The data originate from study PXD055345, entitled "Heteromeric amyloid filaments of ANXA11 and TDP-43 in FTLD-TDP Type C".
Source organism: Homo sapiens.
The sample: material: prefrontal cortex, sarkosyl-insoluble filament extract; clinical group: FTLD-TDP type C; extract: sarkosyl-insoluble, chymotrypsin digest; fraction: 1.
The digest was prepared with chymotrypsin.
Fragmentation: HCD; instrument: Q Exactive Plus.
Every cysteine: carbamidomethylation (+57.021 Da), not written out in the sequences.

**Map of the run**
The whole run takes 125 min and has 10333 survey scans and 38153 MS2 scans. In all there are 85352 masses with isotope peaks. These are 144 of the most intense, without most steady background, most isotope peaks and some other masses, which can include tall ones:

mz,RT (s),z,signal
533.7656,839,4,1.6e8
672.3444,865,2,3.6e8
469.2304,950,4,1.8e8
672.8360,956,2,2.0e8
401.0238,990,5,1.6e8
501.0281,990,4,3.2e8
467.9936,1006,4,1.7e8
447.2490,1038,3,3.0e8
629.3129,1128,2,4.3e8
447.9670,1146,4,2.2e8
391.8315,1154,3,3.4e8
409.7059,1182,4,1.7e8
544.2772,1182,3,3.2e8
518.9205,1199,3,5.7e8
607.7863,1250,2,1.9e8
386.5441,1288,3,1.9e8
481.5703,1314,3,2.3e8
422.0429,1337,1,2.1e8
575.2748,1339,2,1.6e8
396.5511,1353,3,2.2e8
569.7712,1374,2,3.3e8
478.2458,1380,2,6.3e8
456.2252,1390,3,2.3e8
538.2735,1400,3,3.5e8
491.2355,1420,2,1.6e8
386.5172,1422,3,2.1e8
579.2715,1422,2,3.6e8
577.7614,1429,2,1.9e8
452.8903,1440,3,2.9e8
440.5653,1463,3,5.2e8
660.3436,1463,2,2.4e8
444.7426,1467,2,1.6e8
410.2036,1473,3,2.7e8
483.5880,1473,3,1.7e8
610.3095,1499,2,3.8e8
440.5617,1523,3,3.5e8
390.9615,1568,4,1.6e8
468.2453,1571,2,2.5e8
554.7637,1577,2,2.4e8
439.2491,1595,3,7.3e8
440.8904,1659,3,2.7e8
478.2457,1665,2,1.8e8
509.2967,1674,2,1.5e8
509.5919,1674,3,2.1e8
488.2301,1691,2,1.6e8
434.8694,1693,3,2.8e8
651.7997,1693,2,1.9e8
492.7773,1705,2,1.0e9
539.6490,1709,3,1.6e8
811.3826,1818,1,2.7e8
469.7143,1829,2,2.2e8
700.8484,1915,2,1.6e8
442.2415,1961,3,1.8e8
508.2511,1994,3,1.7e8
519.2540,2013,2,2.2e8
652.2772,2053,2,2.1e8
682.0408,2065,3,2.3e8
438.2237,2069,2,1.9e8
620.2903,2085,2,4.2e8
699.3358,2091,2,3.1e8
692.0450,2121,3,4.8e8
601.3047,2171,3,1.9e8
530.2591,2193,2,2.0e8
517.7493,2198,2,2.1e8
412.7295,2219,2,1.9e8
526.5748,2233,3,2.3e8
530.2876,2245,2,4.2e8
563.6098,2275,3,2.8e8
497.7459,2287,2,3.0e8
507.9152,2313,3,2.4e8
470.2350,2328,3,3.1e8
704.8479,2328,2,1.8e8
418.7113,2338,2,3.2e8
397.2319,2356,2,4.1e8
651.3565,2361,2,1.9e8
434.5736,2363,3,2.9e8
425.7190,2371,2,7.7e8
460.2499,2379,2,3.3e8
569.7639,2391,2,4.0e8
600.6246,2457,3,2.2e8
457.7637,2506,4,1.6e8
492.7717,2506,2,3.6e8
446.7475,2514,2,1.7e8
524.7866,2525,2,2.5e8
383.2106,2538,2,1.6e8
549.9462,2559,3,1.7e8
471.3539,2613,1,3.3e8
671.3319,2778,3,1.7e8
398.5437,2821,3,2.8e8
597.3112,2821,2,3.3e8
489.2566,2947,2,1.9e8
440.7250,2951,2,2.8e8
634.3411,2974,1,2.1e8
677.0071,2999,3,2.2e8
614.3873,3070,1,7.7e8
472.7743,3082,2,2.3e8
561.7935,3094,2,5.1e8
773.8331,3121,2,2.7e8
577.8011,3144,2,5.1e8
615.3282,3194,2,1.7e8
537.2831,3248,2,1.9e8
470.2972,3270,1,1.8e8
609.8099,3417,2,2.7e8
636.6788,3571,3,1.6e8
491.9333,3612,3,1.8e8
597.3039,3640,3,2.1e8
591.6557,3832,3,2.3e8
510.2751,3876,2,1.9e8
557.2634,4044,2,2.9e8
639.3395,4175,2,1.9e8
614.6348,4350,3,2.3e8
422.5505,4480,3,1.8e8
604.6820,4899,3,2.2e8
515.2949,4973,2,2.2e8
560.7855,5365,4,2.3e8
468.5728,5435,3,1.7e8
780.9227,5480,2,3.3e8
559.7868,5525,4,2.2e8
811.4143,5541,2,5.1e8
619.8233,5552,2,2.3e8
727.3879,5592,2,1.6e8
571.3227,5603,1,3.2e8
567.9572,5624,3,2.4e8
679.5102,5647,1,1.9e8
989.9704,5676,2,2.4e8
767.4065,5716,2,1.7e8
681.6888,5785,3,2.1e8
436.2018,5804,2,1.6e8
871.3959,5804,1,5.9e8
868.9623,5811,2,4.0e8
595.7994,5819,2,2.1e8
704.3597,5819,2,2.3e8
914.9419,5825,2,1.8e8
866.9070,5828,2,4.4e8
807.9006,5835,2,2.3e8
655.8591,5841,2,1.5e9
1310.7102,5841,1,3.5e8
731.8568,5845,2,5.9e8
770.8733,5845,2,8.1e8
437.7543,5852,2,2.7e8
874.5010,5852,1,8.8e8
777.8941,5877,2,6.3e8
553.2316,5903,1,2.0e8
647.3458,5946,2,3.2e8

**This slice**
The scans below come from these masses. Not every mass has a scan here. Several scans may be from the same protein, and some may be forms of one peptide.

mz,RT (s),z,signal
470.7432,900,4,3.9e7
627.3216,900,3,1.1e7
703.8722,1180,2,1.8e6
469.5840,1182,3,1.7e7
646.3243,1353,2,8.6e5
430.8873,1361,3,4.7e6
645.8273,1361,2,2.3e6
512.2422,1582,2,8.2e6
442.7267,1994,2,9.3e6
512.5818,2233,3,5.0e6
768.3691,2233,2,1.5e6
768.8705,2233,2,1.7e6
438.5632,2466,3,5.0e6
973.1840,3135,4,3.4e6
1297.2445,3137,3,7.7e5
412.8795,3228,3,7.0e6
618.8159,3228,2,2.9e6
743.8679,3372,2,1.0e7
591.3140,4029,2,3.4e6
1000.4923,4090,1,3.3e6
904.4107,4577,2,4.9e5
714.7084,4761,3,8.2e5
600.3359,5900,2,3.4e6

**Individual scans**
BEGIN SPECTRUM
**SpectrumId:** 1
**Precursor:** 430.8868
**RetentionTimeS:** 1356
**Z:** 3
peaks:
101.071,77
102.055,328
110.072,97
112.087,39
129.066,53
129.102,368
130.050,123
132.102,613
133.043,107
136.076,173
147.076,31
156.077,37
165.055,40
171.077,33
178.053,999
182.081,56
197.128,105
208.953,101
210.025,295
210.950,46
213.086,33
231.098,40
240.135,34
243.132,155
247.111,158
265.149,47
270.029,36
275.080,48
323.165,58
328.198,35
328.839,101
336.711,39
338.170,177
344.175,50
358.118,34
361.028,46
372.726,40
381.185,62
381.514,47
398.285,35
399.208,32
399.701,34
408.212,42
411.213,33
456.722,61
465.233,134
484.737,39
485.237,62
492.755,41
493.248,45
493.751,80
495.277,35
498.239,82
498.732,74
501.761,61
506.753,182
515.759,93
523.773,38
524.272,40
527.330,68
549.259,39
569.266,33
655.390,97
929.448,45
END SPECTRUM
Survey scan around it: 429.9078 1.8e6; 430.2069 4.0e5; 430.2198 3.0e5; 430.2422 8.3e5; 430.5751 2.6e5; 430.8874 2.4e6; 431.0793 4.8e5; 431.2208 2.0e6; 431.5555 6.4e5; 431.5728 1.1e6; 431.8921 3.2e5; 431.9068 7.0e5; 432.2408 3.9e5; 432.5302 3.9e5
Peak annotations:
* 132.102 = y1 +L
* 398.285 = b3 +RKL
* 527.330 = b4 +E
* 655.390 = b5 +Q
* 328.198 = b5²⁺
* 408.212 = b6²⁺ +C
* 465.233 = b7²⁺ +N
* 515.759 = b8²⁺ +T
* 243.132 = y2-H2O
* 399.208 = b6-H2O²⁺
* 399.701 = b6-NH3²⁺
* 456.722 = b7-NH3²⁺
* 506.753 = b8-H2O²⁺
* 101.071 = Imm-Q
* 102.055 = Imm-E
* 112.087 = Imm-R-NH3
* 133.043 = Imm-C(cam)
Candidates:
  RKLEQCNTEL (confident)
Protein: Structural maintenance of chromosomes protein 3 (SMC3, Q9UQE7)

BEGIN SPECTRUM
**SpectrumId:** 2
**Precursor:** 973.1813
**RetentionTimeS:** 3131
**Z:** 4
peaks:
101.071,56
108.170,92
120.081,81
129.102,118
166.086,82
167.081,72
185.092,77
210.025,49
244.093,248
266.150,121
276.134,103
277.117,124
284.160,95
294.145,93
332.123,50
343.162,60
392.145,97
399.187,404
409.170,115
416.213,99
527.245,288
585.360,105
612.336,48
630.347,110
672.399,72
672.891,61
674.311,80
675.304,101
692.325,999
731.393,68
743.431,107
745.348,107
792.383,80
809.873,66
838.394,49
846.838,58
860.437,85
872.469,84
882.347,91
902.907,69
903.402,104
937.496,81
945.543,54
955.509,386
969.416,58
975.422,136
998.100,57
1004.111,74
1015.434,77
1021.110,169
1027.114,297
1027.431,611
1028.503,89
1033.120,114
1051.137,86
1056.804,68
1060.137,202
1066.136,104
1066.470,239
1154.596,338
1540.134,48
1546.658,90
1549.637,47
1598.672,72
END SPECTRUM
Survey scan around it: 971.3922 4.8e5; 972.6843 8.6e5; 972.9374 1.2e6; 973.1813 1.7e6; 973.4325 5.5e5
Peak annotations:
* 166.086 = y1 +F
* 294.145 = y2 +Q
* 409.170 = y3 +D
* 692.325 = y6 +PSV
* 416.213 = b12³⁺
* 745.348 = b14²⁺ +QD
* 809.873 = b15²⁺ +E
* 838.394 = b16²⁺ +G
* 902.907 = b17²⁺ +E
* 903.402 = b27³⁺
* 1004.111 = b30³⁺ +SQS
* 1033.120 = b31³⁺ +S
* 1598.672 = b32²⁺ +V
* 1066.136 = b32³⁺
* 276.134 = y2-H2O
* 277.117 = y2-NH3
* 392.145 = y3-NH3
* 674.311 = y6-H2O
* 675.304 = y6-NH3
* 1540.134 = b31-H2O²⁺
* 244.093 = int. GEG
* 266.150 = int. SVP-H2O
* 284.160 = int. SVP
* 343.162 = int. VDQ
* 399.187 = int. PSVD
* 527.245 = int. PSVDQ
* 101.071 = Imm-Q
* 120.081 = Imm-F
* 1066.470 = b32³⁺ iso1
Candidates:
  VMKKGDVEGSQSQDEGEGSGESERGSGSQSSVPSVDQF as its M+2 isotope (leaning)
  VMKKGDVEGSQSQDEGEGSGESERGSGSQ[Deamidated]SSVPSVDQF as its M+1 isotope (doubtful)
Deamidation and a 13C precursor both add about 1 Da.
Protein: Structural maintenance of chromosomes protein 3 (SMC3, Q9UQE7)

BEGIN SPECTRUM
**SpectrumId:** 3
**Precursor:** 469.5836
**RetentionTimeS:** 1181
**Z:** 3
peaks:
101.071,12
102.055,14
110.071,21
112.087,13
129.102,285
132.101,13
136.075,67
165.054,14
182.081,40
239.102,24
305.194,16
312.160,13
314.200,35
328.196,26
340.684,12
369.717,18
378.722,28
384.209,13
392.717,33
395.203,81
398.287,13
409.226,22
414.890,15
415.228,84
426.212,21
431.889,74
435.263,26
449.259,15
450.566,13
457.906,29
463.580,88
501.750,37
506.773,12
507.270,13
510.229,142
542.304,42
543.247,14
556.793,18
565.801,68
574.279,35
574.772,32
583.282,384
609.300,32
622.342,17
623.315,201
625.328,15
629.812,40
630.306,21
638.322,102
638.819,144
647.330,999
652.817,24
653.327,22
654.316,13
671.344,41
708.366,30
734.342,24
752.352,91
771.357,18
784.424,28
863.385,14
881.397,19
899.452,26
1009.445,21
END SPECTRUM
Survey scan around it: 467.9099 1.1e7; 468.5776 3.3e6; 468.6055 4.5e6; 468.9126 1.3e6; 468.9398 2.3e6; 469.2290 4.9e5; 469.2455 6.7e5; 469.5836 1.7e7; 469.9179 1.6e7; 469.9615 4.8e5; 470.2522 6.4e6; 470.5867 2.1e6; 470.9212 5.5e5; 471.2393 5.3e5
Peak annotations:
* 182.081 = y1 +Y
* 239.102 = y2 +G
* 395.203 = y3 +R
* 510.229 = y4 +D
* 623.315 = y5 +L
* 312.160 = y5²⁺
* 752.352 = y6 +E
* 881.397 = y7 +E
* 583.282 = y9²⁺ +RQ
* 647.330 = y10²⁺ +K
* 431.889 = y10³⁺
* 398.287 = b3 +IKR
* 328.196 = b5²⁺ +QE
* 784.424 = b6 +E
* 392.717 = b6²⁺
* 449.259 = b7²⁺ +L
* 506.773 = b8²⁺ +D
* 734.342 = y6-H2O
* 863.385 = y7-H2O
* 574.279 = y9-H2O²⁺
* 574.772 = y9-NH3²⁺
* 638.322 = y10-H2O²⁺
* 638.819 = y10-NH3²⁺
* 384.209 = b6-NH3²⁺
* 463.580 = precursor-H2O³⁺
* 542.304 = int. KRQE
* 543.247 = int. RQEE
* 101.071 = Imm-Q
* 102.055 = Imm-E
* 112.087 = Imm-R-NH3
* 136.075 = Imm-Y
Candidates:
  IKRQEELDRGY (confident)
Protein: Structural maintenance of chromosomes protein 3 (SMC3, Q9UQE7)

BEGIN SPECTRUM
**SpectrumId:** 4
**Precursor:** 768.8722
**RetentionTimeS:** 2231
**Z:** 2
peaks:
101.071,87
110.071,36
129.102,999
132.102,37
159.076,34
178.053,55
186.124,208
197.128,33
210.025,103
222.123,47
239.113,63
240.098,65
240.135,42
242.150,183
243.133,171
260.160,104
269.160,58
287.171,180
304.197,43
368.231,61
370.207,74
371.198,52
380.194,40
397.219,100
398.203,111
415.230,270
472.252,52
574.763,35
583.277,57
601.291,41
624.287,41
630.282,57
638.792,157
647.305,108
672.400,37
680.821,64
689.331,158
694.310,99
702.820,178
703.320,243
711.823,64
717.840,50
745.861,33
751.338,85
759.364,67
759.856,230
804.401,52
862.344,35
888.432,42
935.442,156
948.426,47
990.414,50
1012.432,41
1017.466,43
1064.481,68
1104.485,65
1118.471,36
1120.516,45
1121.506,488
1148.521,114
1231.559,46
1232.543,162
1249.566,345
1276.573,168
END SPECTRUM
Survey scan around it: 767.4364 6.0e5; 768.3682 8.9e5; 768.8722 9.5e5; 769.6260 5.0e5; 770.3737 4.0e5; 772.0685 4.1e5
Peak annotations:
* 132.102 = y1 +L
* 260.160 = y2 +Q
* 804.401 = y6
* 935.442 = y7 +M
* 1064.481 = y8 +E
* 1121.506 = y9 +G
* 1249.566 = y10 +Q
* 689.331 = y11²⁺ +K
* 717.840 = y12²⁺ +G
* 159.076 = b2 +TG
* 287.171 = b3 +K
* 415.230 = b4 +Q
* 472.252 = b5 +G
* 601.291 = b6 +E
* 888.432 = b8 +MR
* 1017.466 = b9 +E
* 1148.521 = b10 +M
* 574.763 = b10²⁺
* 1276.573 = b11 +Q
* 638.792 = b11²⁺
* 702.820 = b12²⁺ +Q
* 242.150 = y2-H2O
* 243.133 = y2-NH3
* 370.207 = y3-H2O
* 1104.485 = y9-NH3
* 1231.559 = y10-H2O
* 1232.543 = y10-NH3
* 680.821 = y11-NH3²⁺
* 269.160 = b3-H2O
* 397.219 = b4-H2O
* 398.203 = b4-NH3
* 583.277 = b6-H2O
* 694.310 = b12-NH3²⁺
* 1120.516 = a10
* 759.364 = precursor-H2O²⁺
* 759.856 = precursor-NH3²⁺
* 186.124 = int. GK
* 101.071 = Imm-Q
* 703.320 = b12²⁺ iso1
Candidates:
  TGKQGEMREMQQL as its M+1 isotope (confident)
Protein: Structural maintenance of chromosomes protein 3 (SMC3, Q9UQE7)

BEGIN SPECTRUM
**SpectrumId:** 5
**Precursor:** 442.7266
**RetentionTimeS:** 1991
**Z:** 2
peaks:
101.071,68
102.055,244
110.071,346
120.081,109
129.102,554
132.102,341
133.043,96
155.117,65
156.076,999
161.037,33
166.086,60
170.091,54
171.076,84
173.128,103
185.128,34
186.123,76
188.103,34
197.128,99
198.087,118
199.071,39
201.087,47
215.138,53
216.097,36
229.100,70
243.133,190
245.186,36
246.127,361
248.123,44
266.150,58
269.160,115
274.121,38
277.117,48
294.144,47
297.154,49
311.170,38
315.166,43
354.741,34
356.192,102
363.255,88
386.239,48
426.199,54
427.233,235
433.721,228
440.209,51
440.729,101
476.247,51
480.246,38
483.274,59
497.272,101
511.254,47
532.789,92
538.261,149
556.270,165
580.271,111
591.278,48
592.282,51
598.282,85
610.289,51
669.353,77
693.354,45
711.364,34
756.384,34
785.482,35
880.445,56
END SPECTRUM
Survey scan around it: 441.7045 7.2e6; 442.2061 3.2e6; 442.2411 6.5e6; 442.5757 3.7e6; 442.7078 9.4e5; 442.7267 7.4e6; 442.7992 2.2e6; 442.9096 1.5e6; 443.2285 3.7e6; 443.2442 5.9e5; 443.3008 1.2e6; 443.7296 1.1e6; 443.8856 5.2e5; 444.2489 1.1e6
Peak annotations:
* 156.076 = y1 +H
* 269.160 = y2 +L
* 356.192 = y3 +S
* 427.233 = y4 +A
* 556.270 = y5 +E
* 669.353 = y6 +L
* 756.384 = y7 +S
* 216.097 = b2 +QS
* 538.261 = y5-H2O
* 198.087 = b2-H2O
* 199.071 = b2-NH3
* 311.170 = b3-H2O
* 440.209 = b4-H2O
* 511.254 = b5-H2O
* 598.282 = b6-H2O
* 711.364 = b7-H2O
* 101.071 = a1
* 188.103 = a2
* 433.721 = precursor-H2O²⁺
* 201.087 = int. EA
* 215.138 = int. LE-CO
* 243.133 = int. LE
* 102.055 = Imm-E
* 110.071 = Imm-H
Candidates:
  QSLEASLH (confident)
Protein: Structural maintenance of chromosomes protein 3 (SMC3, Q9UQE7)

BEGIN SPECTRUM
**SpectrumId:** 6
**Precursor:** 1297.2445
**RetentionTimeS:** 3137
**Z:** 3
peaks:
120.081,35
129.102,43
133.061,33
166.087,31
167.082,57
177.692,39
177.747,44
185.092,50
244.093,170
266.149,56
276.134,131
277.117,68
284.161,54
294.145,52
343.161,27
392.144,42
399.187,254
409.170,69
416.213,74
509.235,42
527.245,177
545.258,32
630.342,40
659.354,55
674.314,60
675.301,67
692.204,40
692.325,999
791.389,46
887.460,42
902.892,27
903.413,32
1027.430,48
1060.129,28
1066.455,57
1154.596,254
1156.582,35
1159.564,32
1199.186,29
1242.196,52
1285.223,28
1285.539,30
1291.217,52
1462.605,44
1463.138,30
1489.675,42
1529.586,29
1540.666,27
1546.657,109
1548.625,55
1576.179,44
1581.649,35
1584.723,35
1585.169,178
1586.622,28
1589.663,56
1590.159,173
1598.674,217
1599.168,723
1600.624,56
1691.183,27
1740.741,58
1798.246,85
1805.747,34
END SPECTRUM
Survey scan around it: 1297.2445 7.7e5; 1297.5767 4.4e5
Peak annotations:
* 166.087 = y1 +F
* 294.145 = y2 +Q
* 409.170 = y3 +D
* 692.325 = y6 +PSV
* 791.389 = y7 +V
* 659.354 = b6
* 887.460 = b8 +VE
* 1159.564 = b11 +GSQ
* 1489.675 = b14 +SQD
* 902.892 = b17²⁺ +EGE
* 1598.674 = b32²⁺
* 276.134 = y2-H2O
* 277.117 = y2-NH3
* 392.144 = y3-NH3
* 674.314 = y6-H2O
* 675.301 = y6-NH3
* 1540.666 = b31-NH3²⁺
* 1589.663 = b32-H2O²⁺
* 1590.159 = b32-NH3²⁺
* 244.093 = int. GEG
* 266.149 = int. SVP-H2O
* 284.161 = int. SVP
* 343.161 = int. VDQ
* 399.187 = int. PSVD
* 527.245 = int. PSVDQ
* 120.081 = Imm-F
* 1599.168 = b32²⁺ iso1
Candidates:
  VMKKGDVEGSQSQDEGEGSGESERGSGSQSSVPSVDQF as its M+2 isotope (fairly confident)
Protein: Structural maintenance of chromosomes protein 3 (SMC3, Q9UQE7)

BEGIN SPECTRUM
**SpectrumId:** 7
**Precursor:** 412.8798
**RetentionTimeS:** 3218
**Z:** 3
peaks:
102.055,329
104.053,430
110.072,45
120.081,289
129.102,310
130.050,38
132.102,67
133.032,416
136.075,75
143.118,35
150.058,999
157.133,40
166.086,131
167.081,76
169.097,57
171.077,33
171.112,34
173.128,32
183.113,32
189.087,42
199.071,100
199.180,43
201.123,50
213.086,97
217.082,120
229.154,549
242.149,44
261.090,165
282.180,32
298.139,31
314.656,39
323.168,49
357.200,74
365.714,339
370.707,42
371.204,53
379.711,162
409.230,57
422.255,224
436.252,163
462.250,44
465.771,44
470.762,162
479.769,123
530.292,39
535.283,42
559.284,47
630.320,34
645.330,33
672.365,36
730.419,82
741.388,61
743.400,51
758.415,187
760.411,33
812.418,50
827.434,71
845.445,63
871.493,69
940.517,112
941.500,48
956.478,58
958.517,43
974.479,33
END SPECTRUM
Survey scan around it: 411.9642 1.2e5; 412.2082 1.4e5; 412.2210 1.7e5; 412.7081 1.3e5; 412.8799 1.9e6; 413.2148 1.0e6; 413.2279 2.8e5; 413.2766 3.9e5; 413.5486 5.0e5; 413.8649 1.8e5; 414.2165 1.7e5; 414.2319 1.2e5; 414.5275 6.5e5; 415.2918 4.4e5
Peak annotations:
* 150.058 = y1 +M
* 645.330 = b6
* 323.168 = b6²⁺
* 758.415 = b7 +I
* 379.711 = b7²⁺
* 871.493 = b8 +L
* 436.252 = b8²⁺
* 479.769 = b9²⁺ +S
* 261.090 = y2-H2O
* 183.113 = b2-NH3
* 314.656 = b6-NH3²⁺
* 741.388 = b7-NH3
* 370.707 = b7-H2O²⁺
* 940.517 = b9-H2O
* 941.500 = b9-NH3
* 470.762 = b9-H2O²⁺
* 535.283 = b10-H2O²⁺
* 730.419 = a7
* 173.128 = int. SI-CO
* 189.087 = int. SE-CO
* 199.071 = int. SE-H2O
* 201.123 = int. SI
* 217.082 = int. SE
* 102.055 = Imm-E
* 104.053 = Imm-M
Candidates:
  KASRDSILSEM (confident)
Protein: Structural maintenance of chromosomes protein 3 (SMC3, Q9UQE7)

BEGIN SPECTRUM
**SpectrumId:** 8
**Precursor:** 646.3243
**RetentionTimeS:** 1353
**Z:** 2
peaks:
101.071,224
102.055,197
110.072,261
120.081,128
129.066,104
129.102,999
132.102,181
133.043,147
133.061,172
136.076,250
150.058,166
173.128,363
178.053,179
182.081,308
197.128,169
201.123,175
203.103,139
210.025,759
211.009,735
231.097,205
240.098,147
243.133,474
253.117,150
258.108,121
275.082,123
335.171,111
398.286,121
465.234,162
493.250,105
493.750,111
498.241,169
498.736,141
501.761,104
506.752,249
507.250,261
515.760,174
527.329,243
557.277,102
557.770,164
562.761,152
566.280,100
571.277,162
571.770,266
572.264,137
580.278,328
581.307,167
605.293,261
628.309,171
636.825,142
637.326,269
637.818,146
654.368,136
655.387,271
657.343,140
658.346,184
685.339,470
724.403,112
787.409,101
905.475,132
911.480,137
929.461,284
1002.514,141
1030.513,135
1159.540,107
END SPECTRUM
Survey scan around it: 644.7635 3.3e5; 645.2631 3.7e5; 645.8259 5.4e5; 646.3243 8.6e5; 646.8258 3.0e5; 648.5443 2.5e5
Peak annotations:
* 132.102 = y1 +L
* 398.286 = b3 +RKL
* 527.329 = b4 +E
* 655.387 = b5 +Q
* 929.461 = b7 +CN
* 465.234 = b7²⁺
* 1030.513 = b8 +T
* 515.760 = b8²⁺
* 1159.540 = b9 +E
* 580.278 = b9²⁺
* 243.133 = y2-H2O
* 506.752 = b8-H2O²⁺
* 507.250 = b8-NH3²⁺
* 571.277 = b9-H2O²⁺
* 571.770 = b9-NH3²⁺
* 1002.514 = a8
* 636.825 = precursor-H2O²⁺
* 101.071 = Imm-Q
* 102.055 = Imm-E
* 133.043 = Imm-C(cam)
* 637.326 = precursor-H2O²⁺ iso1
Candidates:
  RKLEQCNTEL as its M+1 isotope (fairly confident)
Protein: Structural maintenance of chromosomes protein 3 (SMC3, Q9UQE7)

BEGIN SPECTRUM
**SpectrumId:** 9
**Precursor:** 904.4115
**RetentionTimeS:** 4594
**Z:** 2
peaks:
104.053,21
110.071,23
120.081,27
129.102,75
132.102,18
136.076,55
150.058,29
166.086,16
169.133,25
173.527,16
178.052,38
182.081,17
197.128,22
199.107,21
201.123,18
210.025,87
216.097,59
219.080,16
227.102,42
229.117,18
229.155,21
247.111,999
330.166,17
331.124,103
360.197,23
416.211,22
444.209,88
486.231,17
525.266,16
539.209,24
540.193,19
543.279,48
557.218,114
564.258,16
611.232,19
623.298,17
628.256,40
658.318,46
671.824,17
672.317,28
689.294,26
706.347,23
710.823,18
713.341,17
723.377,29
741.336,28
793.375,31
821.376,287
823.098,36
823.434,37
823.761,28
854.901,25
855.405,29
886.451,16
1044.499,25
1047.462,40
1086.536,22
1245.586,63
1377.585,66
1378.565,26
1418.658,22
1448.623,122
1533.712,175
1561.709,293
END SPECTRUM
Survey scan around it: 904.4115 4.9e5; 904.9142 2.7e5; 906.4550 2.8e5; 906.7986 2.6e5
Peak annotations:
* 150.058 = y1 +M
* 247.111 = y2 +P
* 360.197 = y3 +I
* 486.231 = b4
* 658.318 = b6 +TA
* 821.376 = b7 +Y
* 1047.462 = b9 +PE
* 1377.585 = b12 +TND
* 689.294 = b12²⁺
* 1448.623 = b13 +A
* 1561.709 = b14 +I
* 1533.712 = a14
* 199.107 = int. PE-CO
* 216.097 = int. TN
* 227.102 = int. PE
* 331.124 = int. TND
* 557.218 = int. PETND
* 628.256 = int. PETNDA
* 104.053 = Imm-M
* 136.076 = Imm-Y
Candidates:
  DVRDTAYPETNDAIPM (confident)
Protein: Structural maintenance of chromosomes protein 3 (SMC3, Q9UQE7)

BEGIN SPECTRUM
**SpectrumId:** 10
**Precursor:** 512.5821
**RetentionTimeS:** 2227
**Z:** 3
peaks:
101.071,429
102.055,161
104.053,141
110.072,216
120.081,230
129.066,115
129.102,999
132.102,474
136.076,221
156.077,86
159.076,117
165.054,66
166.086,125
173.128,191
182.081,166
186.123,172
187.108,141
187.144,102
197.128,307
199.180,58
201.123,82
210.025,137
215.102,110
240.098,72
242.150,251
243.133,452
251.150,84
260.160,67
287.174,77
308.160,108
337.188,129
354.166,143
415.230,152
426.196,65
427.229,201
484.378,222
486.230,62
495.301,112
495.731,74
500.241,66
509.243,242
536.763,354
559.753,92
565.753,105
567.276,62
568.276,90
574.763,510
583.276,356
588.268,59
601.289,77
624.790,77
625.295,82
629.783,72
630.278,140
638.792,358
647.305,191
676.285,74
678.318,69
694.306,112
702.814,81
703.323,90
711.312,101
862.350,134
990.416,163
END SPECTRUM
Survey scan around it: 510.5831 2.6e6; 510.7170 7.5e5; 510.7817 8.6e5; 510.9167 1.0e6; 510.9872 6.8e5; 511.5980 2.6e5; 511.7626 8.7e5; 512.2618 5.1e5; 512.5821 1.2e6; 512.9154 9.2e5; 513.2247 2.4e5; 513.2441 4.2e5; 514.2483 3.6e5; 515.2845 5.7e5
Peak annotations:
* 132.102 = y1 +L
* 260.160 = y2 +Q
* 159.076 = b2 +TG
* 287.174 = b3 +K
* 415.230 = b4 +Q
* 601.289 = b6 +GE
* 509.243 = b9²⁺ +MRE
* 574.763 = b10²⁺ +M
* 638.792 = b11²⁺ +Q
* 702.814 = b12²⁺ +Q
* 242.150 = y2-H2O
* 243.133 = y2-NH3
* 500.241 = b9-H2O²⁺
* 565.753 = b10-H2O²⁺
* 629.783 = b11-H2O²⁺
* 630.278 = b11-NH3²⁺
* 694.306 = b12-NH3²⁺
* 101.071 = Imm-Q
* 102.055 = Imm-E
* 104.053 = Imm-M
Candidates:
  TGKQGEMREMQQL (confident)
Protein: Structural maintenance of chromosomes protein 3 (SMC3, Q9UQE7)

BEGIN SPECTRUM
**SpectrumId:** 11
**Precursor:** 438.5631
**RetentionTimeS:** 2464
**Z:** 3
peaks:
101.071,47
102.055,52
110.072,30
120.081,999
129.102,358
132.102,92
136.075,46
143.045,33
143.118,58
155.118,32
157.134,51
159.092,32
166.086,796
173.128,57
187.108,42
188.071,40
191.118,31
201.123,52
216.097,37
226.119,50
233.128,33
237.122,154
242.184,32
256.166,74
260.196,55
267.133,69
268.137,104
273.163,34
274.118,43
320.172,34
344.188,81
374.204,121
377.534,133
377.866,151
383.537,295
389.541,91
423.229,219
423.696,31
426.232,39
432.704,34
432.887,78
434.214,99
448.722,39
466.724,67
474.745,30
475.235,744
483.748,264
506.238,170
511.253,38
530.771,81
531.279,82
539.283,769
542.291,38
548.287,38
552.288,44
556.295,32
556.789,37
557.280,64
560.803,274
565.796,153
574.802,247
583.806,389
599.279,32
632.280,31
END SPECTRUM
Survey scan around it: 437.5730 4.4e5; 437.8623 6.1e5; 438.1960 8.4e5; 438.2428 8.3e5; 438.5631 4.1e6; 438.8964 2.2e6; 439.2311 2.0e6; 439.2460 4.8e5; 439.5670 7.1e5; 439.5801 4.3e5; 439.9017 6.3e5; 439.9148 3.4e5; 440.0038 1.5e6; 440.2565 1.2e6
Peak annotations:
* 166.086 = y1 +F
* 237.122 = y2 +A
* 320.172 = b2 +RY
* 434.214 = b3 +N
* 344.188 = b5²⁺ +PR
* 475.235 = b7²⁺ +FD
* 539.283 = b8²⁺ +K
* 574.802 = b9²⁺ +A
* 466.724 = b7-NH3²⁺
* 530.771 = b8-NH3²⁺
* 565.796 = b9-H2O²⁺
* 432.887 = precursor-NH3³⁺
* 120.081 = Imm-F
* 136.075 = Imm-Y
Candidates:
  RYNPRFDKAF (fairly confident)
Protein: Structural maintenance of chromosomes protein 3 (SMC3, Q9UQE7)

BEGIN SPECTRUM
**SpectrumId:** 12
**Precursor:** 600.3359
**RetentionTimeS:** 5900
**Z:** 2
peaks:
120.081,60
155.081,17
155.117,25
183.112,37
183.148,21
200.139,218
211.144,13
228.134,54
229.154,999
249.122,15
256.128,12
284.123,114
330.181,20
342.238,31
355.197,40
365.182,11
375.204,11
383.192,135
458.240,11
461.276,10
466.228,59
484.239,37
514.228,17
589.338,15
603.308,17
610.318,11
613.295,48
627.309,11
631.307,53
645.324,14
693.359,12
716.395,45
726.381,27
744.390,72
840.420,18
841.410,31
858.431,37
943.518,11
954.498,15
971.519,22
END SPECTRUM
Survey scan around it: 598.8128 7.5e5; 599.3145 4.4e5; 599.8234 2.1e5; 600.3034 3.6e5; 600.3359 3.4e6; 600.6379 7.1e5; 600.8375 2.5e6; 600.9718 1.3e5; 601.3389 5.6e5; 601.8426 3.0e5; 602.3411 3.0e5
Peak annotations:
* 229.154 = y2 +PL
* 342.238 = y3 +L
* 228.134 = b2 +NL
* 610.318 = b6
* 858.431 = b8 +TF
* 971.519 = b9 +L
* 211.144 = y2-H2O
* 365.182 = b4-NH3
* 693.359 = b7-H2O
* 840.420 = b8-H2O
* 841.410 = b8-NH3
* 954.498 = b9-NH3
* 200.139 = a2
* 943.518 = a9
* 155.081 = int. PG
* 249.122 = int. TF
* 284.123 = int. PGE
* 383.192 = int. PGEV
* 461.276 = int. VTFL
* 484.239 = int. PGEVT
* 631.307 = int. PGEVTF
* 120.081 = Imm-F
Candidates:
  NLPGEVTFLPL (fairly confident)
Protein: Structural maintenance of chromosomes protein 3 (SMC3, Q9UQE7)

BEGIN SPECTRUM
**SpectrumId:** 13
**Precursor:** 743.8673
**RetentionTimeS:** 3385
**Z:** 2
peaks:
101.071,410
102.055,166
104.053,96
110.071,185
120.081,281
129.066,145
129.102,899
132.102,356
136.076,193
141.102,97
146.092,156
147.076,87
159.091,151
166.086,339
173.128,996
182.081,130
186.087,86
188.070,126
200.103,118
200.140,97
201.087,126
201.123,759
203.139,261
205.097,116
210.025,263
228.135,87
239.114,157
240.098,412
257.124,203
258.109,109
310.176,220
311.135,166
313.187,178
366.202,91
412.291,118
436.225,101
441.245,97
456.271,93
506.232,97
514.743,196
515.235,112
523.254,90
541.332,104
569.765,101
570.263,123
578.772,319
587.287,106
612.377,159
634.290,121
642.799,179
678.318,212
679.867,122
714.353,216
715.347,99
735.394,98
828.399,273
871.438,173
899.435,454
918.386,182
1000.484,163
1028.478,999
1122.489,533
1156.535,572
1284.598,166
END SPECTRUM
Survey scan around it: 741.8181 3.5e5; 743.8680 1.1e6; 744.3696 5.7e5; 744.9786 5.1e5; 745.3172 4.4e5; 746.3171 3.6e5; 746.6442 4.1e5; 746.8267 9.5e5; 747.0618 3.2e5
Peak annotations:
* 132.102 = y1 +L
* 203.139 = y2 +A
* 456.271 = b3 +LWR
* 714.353 = b5 +EE
* 828.399 = b6 +N
* 899.435 = b7 +A
* 1028.478 = b8 +E
* 514.743 = b8²⁺
* 1156.535 = b9 +Q
* 578.772 = b9²⁺
* 1284.598 = b10 +Q
* 642.799 = b10²⁺
* 678.318 = b11²⁺ +A
* 313.187 = y3-H2O
* 441.245 = y4-H2O
* 506.232 = b8-NH3²⁺
* 569.765 = b9-H2O²⁺
* 570.263 = b9-NH3²⁺
* 634.290 = b10-NH3²⁺
* 871.438 = a7
* 1000.484 = a8
* 101.071 = Imm-Q
* 102.055 = Imm-E
* 159.091 = Imm-W
Candidates:
  LWREENAEQQAL (confident)
Protein: Structural maintenance of chromosomes protein 3 (SMC3, Q9UQE7)

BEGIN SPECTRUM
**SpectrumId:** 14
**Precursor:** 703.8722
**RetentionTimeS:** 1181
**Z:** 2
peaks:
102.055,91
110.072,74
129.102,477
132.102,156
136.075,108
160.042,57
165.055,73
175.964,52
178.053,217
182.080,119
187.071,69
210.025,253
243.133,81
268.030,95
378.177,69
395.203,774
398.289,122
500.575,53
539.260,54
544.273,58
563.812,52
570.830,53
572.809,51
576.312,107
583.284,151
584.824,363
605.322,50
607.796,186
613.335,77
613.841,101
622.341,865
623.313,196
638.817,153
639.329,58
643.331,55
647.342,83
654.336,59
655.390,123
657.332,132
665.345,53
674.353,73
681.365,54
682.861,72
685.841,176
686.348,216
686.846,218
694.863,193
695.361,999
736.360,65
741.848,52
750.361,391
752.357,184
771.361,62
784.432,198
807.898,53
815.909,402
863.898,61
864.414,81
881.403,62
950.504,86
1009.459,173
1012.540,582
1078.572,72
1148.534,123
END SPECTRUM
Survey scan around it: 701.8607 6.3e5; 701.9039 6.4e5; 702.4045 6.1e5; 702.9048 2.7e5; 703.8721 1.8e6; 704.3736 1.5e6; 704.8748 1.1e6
The same neutral mass as scan 3, at another charge and at about the same time. The peaks in common include that scan's b3, b6, y1, y3, y5, y6, y7 and y9²⁺.
Peak annotations:
* 182.080 = y1 +Y
* 395.203 = y3 +RG
* 623.313 = y5 +LD
* 752.357 = y6 +E
* 881.403 = y7 +E
* 1009.459 = y8 +Q
* 583.284 = y9²⁺ +R
* 398.289 = b3 +IKR
* 655.390 = b5 +QE
* 784.432 = b6 +E
* 1012.540 = b8 +LD
* 584.824 = b9²⁺ +R
* 613.335 = b10²⁺ +G
* 378.177 = y3-NH3
* 1148.534 = y9-NH3
* 638.817 = y10-NH3²⁺
* 576.312 = b9-NH3²⁺
* 694.863 = precursor-H2O²⁺
* 695.361 = precursor-NH3²⁺
* 243.133 = int. EL
* 102.055 = Imm-E
* 136.075 = Imm-Y
* 613.841 = b10²⁺ iso1
Candidates:
  IKRQEELDRGY (confident)
Protein: Structural maintenance of chromosomes protein 3 (SMC3, Q9UQE7)

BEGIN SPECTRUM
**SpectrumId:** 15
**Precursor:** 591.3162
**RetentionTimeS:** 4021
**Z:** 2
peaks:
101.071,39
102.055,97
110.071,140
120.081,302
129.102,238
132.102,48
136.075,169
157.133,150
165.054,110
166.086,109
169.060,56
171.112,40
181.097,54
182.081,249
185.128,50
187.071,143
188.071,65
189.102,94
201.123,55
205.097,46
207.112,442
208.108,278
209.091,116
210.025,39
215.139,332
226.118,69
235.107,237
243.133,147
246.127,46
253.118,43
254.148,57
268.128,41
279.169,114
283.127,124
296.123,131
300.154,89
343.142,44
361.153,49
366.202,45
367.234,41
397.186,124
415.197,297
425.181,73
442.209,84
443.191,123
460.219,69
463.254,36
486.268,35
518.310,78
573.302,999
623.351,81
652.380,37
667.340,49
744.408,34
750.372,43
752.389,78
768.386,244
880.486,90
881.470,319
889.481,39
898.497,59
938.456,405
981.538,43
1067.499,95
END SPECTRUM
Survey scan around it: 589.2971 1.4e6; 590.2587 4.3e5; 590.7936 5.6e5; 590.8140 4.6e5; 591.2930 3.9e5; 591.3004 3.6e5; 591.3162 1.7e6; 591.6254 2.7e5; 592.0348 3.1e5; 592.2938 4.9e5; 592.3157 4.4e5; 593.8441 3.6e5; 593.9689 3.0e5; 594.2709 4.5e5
Peak annotations:
* 182.081 = y1 +Y
* 283.127 = y2 +T
* 667.340 = y5 +RVE
* 768.386 = y6 +T
* 881.470 = y7 +I
* 187.071 = b2 +EG
* 300.154 = b3 +I
* 898.497 = b8
* 750.372 = y6-H2O
* 169.060 = b2-H2O
* 652.380 = b6-H2O
* 880.486 = b8-H2O
* 981.538 = b9-H2O
* 102.055 = a1
* 486.268 = int. TRVE
* 136.075 = Imm-Y
Candidates:
  EGIITRVETY as its M+1 isotope (confident)
Protein: Structural maintenance of chromosomes protein 3 (SMC3, Q9UQE7)

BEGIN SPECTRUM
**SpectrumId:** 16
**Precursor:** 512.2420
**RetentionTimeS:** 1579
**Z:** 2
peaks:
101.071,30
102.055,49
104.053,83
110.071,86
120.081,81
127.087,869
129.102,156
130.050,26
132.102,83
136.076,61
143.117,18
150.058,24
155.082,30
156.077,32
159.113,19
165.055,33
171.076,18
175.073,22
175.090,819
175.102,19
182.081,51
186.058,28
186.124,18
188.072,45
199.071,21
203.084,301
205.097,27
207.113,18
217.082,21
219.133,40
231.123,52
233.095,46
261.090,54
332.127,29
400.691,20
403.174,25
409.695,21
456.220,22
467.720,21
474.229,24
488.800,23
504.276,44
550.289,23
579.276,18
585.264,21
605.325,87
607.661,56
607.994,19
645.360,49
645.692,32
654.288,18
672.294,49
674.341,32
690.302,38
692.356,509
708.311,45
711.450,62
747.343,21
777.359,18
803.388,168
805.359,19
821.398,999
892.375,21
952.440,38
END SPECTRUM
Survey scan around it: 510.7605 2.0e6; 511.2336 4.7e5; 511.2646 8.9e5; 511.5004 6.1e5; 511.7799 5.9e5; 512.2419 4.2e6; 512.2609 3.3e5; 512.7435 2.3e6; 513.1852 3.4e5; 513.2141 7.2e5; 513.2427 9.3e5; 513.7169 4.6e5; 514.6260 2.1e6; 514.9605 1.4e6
Peak annotations:
* 132.102 = y1 +L
* 219.133 = y2 +S
* 504.276 = y4 +RE
* 605.325 = y5 +T
* 692.356 = y6 +S
* 821.398 = y7 +E
* 952.440 = y8 +M
* 203.084 = b2 +AM
* 332.127 = b3 +E
* 403.174 = b7²⁺
* 892.375 = b8 +S
* 674.341 = y6-H2O
* 803.388 = y7-H2O
* 467.720 = y8-H2O²⁺
* 175.090 = a2
* 199.071 = int. ES-H2O
* 217.082 = int. ES
* 233.095 = int. ME-CO
* 261.090 = int. ME
* 474.229 = int. ESTR
* 102.055 = Imm-E
* 104.053 = Imm-M
Candidates:
  AMESTRESL (confident)
Protein: Structural maintenance of chromosomes protein 3 (SMC3, Q9UQE7)

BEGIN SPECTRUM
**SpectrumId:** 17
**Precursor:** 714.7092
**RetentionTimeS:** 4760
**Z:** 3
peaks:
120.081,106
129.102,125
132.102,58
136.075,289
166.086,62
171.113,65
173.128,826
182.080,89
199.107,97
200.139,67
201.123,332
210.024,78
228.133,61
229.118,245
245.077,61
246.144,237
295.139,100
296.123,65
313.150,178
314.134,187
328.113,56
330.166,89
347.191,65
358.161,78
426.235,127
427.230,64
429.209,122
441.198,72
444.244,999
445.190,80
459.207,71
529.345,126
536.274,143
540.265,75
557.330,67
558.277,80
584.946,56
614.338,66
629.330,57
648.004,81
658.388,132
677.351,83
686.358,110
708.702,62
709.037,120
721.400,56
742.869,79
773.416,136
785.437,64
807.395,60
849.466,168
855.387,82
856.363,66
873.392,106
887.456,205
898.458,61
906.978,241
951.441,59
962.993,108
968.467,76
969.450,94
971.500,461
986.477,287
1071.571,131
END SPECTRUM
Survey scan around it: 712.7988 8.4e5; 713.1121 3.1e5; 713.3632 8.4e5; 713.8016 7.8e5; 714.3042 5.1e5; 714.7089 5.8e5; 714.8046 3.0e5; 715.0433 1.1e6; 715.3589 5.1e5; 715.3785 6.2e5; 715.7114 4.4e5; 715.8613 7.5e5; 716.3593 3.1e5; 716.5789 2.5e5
Peak annotations:
* 132.102 = y1 +L
* 529.345 = y4 +IRQ
* 658.388 = y5 +E
* 773.416 = y6 +D
* 887.456 = y7 +N
* 1071.571 = y9 +AL
* 785.437 = y13²⁺
* 849.466 = y14²⁺ +Q
* 906.978 = y15²⁺ +D
* 971.500 = y16²⁺ +E
* 648.004 = y16³⁺
* 201.123 = b2 +SL
* 330.166 = b3 +E
* 445.190 = b4 +D
* 536.274 = b9²⁺
* 742.869 = b13²⁺
* 807.395 = b14²⁺ +E
* 898.458 = y15-NH3²⁺
* 962.993 = y16-NH3²⁺
* 173.128 = a2
* 708.702 = precursor-H2O³⁺
* 709.037 = precursor-NH3³⁺
* 200.139 = int. LN-CO
* 228.133 = int. LN
* 245.077 = int. ED
Candidates:
  SLEDQKRVDALNDEIRQL (confident)
Protein: Structural maintenance of chromosomes protein 3 (SMC3, Q9UQE7)
Another precursor seems to contribute: IDETVNSNIPTNL [z=2] - b2 229.118, y2 246.144, y3 347.191, b3 358.161, y4 444.244, b4 459.207, y5 557.330, b5 558.277, b8 873.392, b9 986.477

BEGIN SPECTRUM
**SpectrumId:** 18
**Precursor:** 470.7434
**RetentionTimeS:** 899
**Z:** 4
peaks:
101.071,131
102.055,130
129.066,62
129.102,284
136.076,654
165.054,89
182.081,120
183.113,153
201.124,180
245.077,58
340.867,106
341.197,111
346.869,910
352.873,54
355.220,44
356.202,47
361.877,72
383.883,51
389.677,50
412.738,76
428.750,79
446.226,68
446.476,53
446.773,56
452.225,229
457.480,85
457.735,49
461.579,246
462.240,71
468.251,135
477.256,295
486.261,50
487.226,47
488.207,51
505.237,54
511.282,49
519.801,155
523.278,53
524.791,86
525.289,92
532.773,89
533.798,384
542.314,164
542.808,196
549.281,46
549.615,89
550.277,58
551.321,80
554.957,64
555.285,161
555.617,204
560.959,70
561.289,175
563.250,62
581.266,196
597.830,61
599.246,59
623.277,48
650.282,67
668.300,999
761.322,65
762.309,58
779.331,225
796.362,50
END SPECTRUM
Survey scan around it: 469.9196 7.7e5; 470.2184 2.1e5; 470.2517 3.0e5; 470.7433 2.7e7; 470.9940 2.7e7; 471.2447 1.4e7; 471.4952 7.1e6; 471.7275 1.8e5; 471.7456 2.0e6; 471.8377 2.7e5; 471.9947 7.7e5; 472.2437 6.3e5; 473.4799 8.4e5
Peak annotations:
* 182.081 = y1 +Y
* 452.225 = y3 +RN
* 581.266 = y4 +E
* 668.300 = y5 +S
* 796.362 = y6 +Q
* 486.261 = b8²⁺
* 542.808 = b9²⁺ +L
* 779.331 = y6-NH3
* 389.677 = y6-H2O²⁺
* 355.220 = b6-H2O²⁺
* 412.738 = b7-H2O²⁺
* 477.256 = b8-H2O²⁺
* 533.798 = b9-H2O²⁺
* 597.830 = b10-H2O²⁺
* 102.055 = a1
* 201.124 = a2
* 245.077 = int. DE
* 487.226 = int. SERN
* 101.071 = Imm-Q
* 136.076 = Imm-Y
Candidates:
  EVKNKKDELQSERNY (fairly confident)
Protein: Structural maintenance of chromosomes protein 3 (SMC3, Q9UQE7)

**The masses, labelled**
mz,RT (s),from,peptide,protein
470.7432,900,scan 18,EVKNKKDELQSERNY,SMC3
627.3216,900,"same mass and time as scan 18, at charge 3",EVKNKKDELQSERNY,SMC3
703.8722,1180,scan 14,IKRQEELDRGY,SMC3
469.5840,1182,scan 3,IKRQEELDRGY,SMC3
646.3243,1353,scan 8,RKLEQCNTEL as its M+1 isotope,SMC3
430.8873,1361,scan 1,RKLEQCNTEL,SMC3
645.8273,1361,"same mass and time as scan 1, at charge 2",RKLEQCNTEL,SMC3
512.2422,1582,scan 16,AMESTRESL,SMC3
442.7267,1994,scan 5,QSLEASLH,SMC3
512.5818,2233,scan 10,TGKQGEMREMQQL,SMC3
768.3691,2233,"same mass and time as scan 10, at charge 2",TGKQGEMREMQQL,SMC3
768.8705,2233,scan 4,TGKQGEMREMQQL as its M+1 isotope,SMC3
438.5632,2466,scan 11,RYNPRFDKAF,SMC3
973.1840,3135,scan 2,VMKKGDVEGSQSQDEGEGSGESERGSGSQSSVPSVDQF as its M+2 isotope (uncertain),SMC3
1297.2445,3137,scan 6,VMKKGDVEGSQSQDEGEGSGESERGSGSQSSVPSVDQF as its M+2 isotope,SMC3
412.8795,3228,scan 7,KASRDSILSEM,SMC3
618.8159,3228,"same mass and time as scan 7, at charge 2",KASRDSILSEM,SMC3
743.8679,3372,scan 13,LWREENAEQQAL,SMC3
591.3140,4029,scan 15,EGIITRVETY as its M+1 isotope,SMC3
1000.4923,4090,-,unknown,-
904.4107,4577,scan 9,DVRDTAYPETNDAIPM,SMC3
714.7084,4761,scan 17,SLEDQKRVDALNDEIRQL,SMC3
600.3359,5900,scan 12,NLPGEVTFLPL,SMC3

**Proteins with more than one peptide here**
- Scans 1, 2, 3, 4, 5, 6, 7, 8, 9, 10, 11, 12, 13, 14, 15, 16, 17 and 18: 14 peptides of Structural maintenance of chromosomes protein 3 (SMC3, Q9UQE7). These scans cover residues 457-483, 580-590, 594-609, 614-623, 729-739, 761-777, 790-807, 822-831, 967-976, 1001-1011, 1056-1093 and 1103-1115 of its 1217 residues.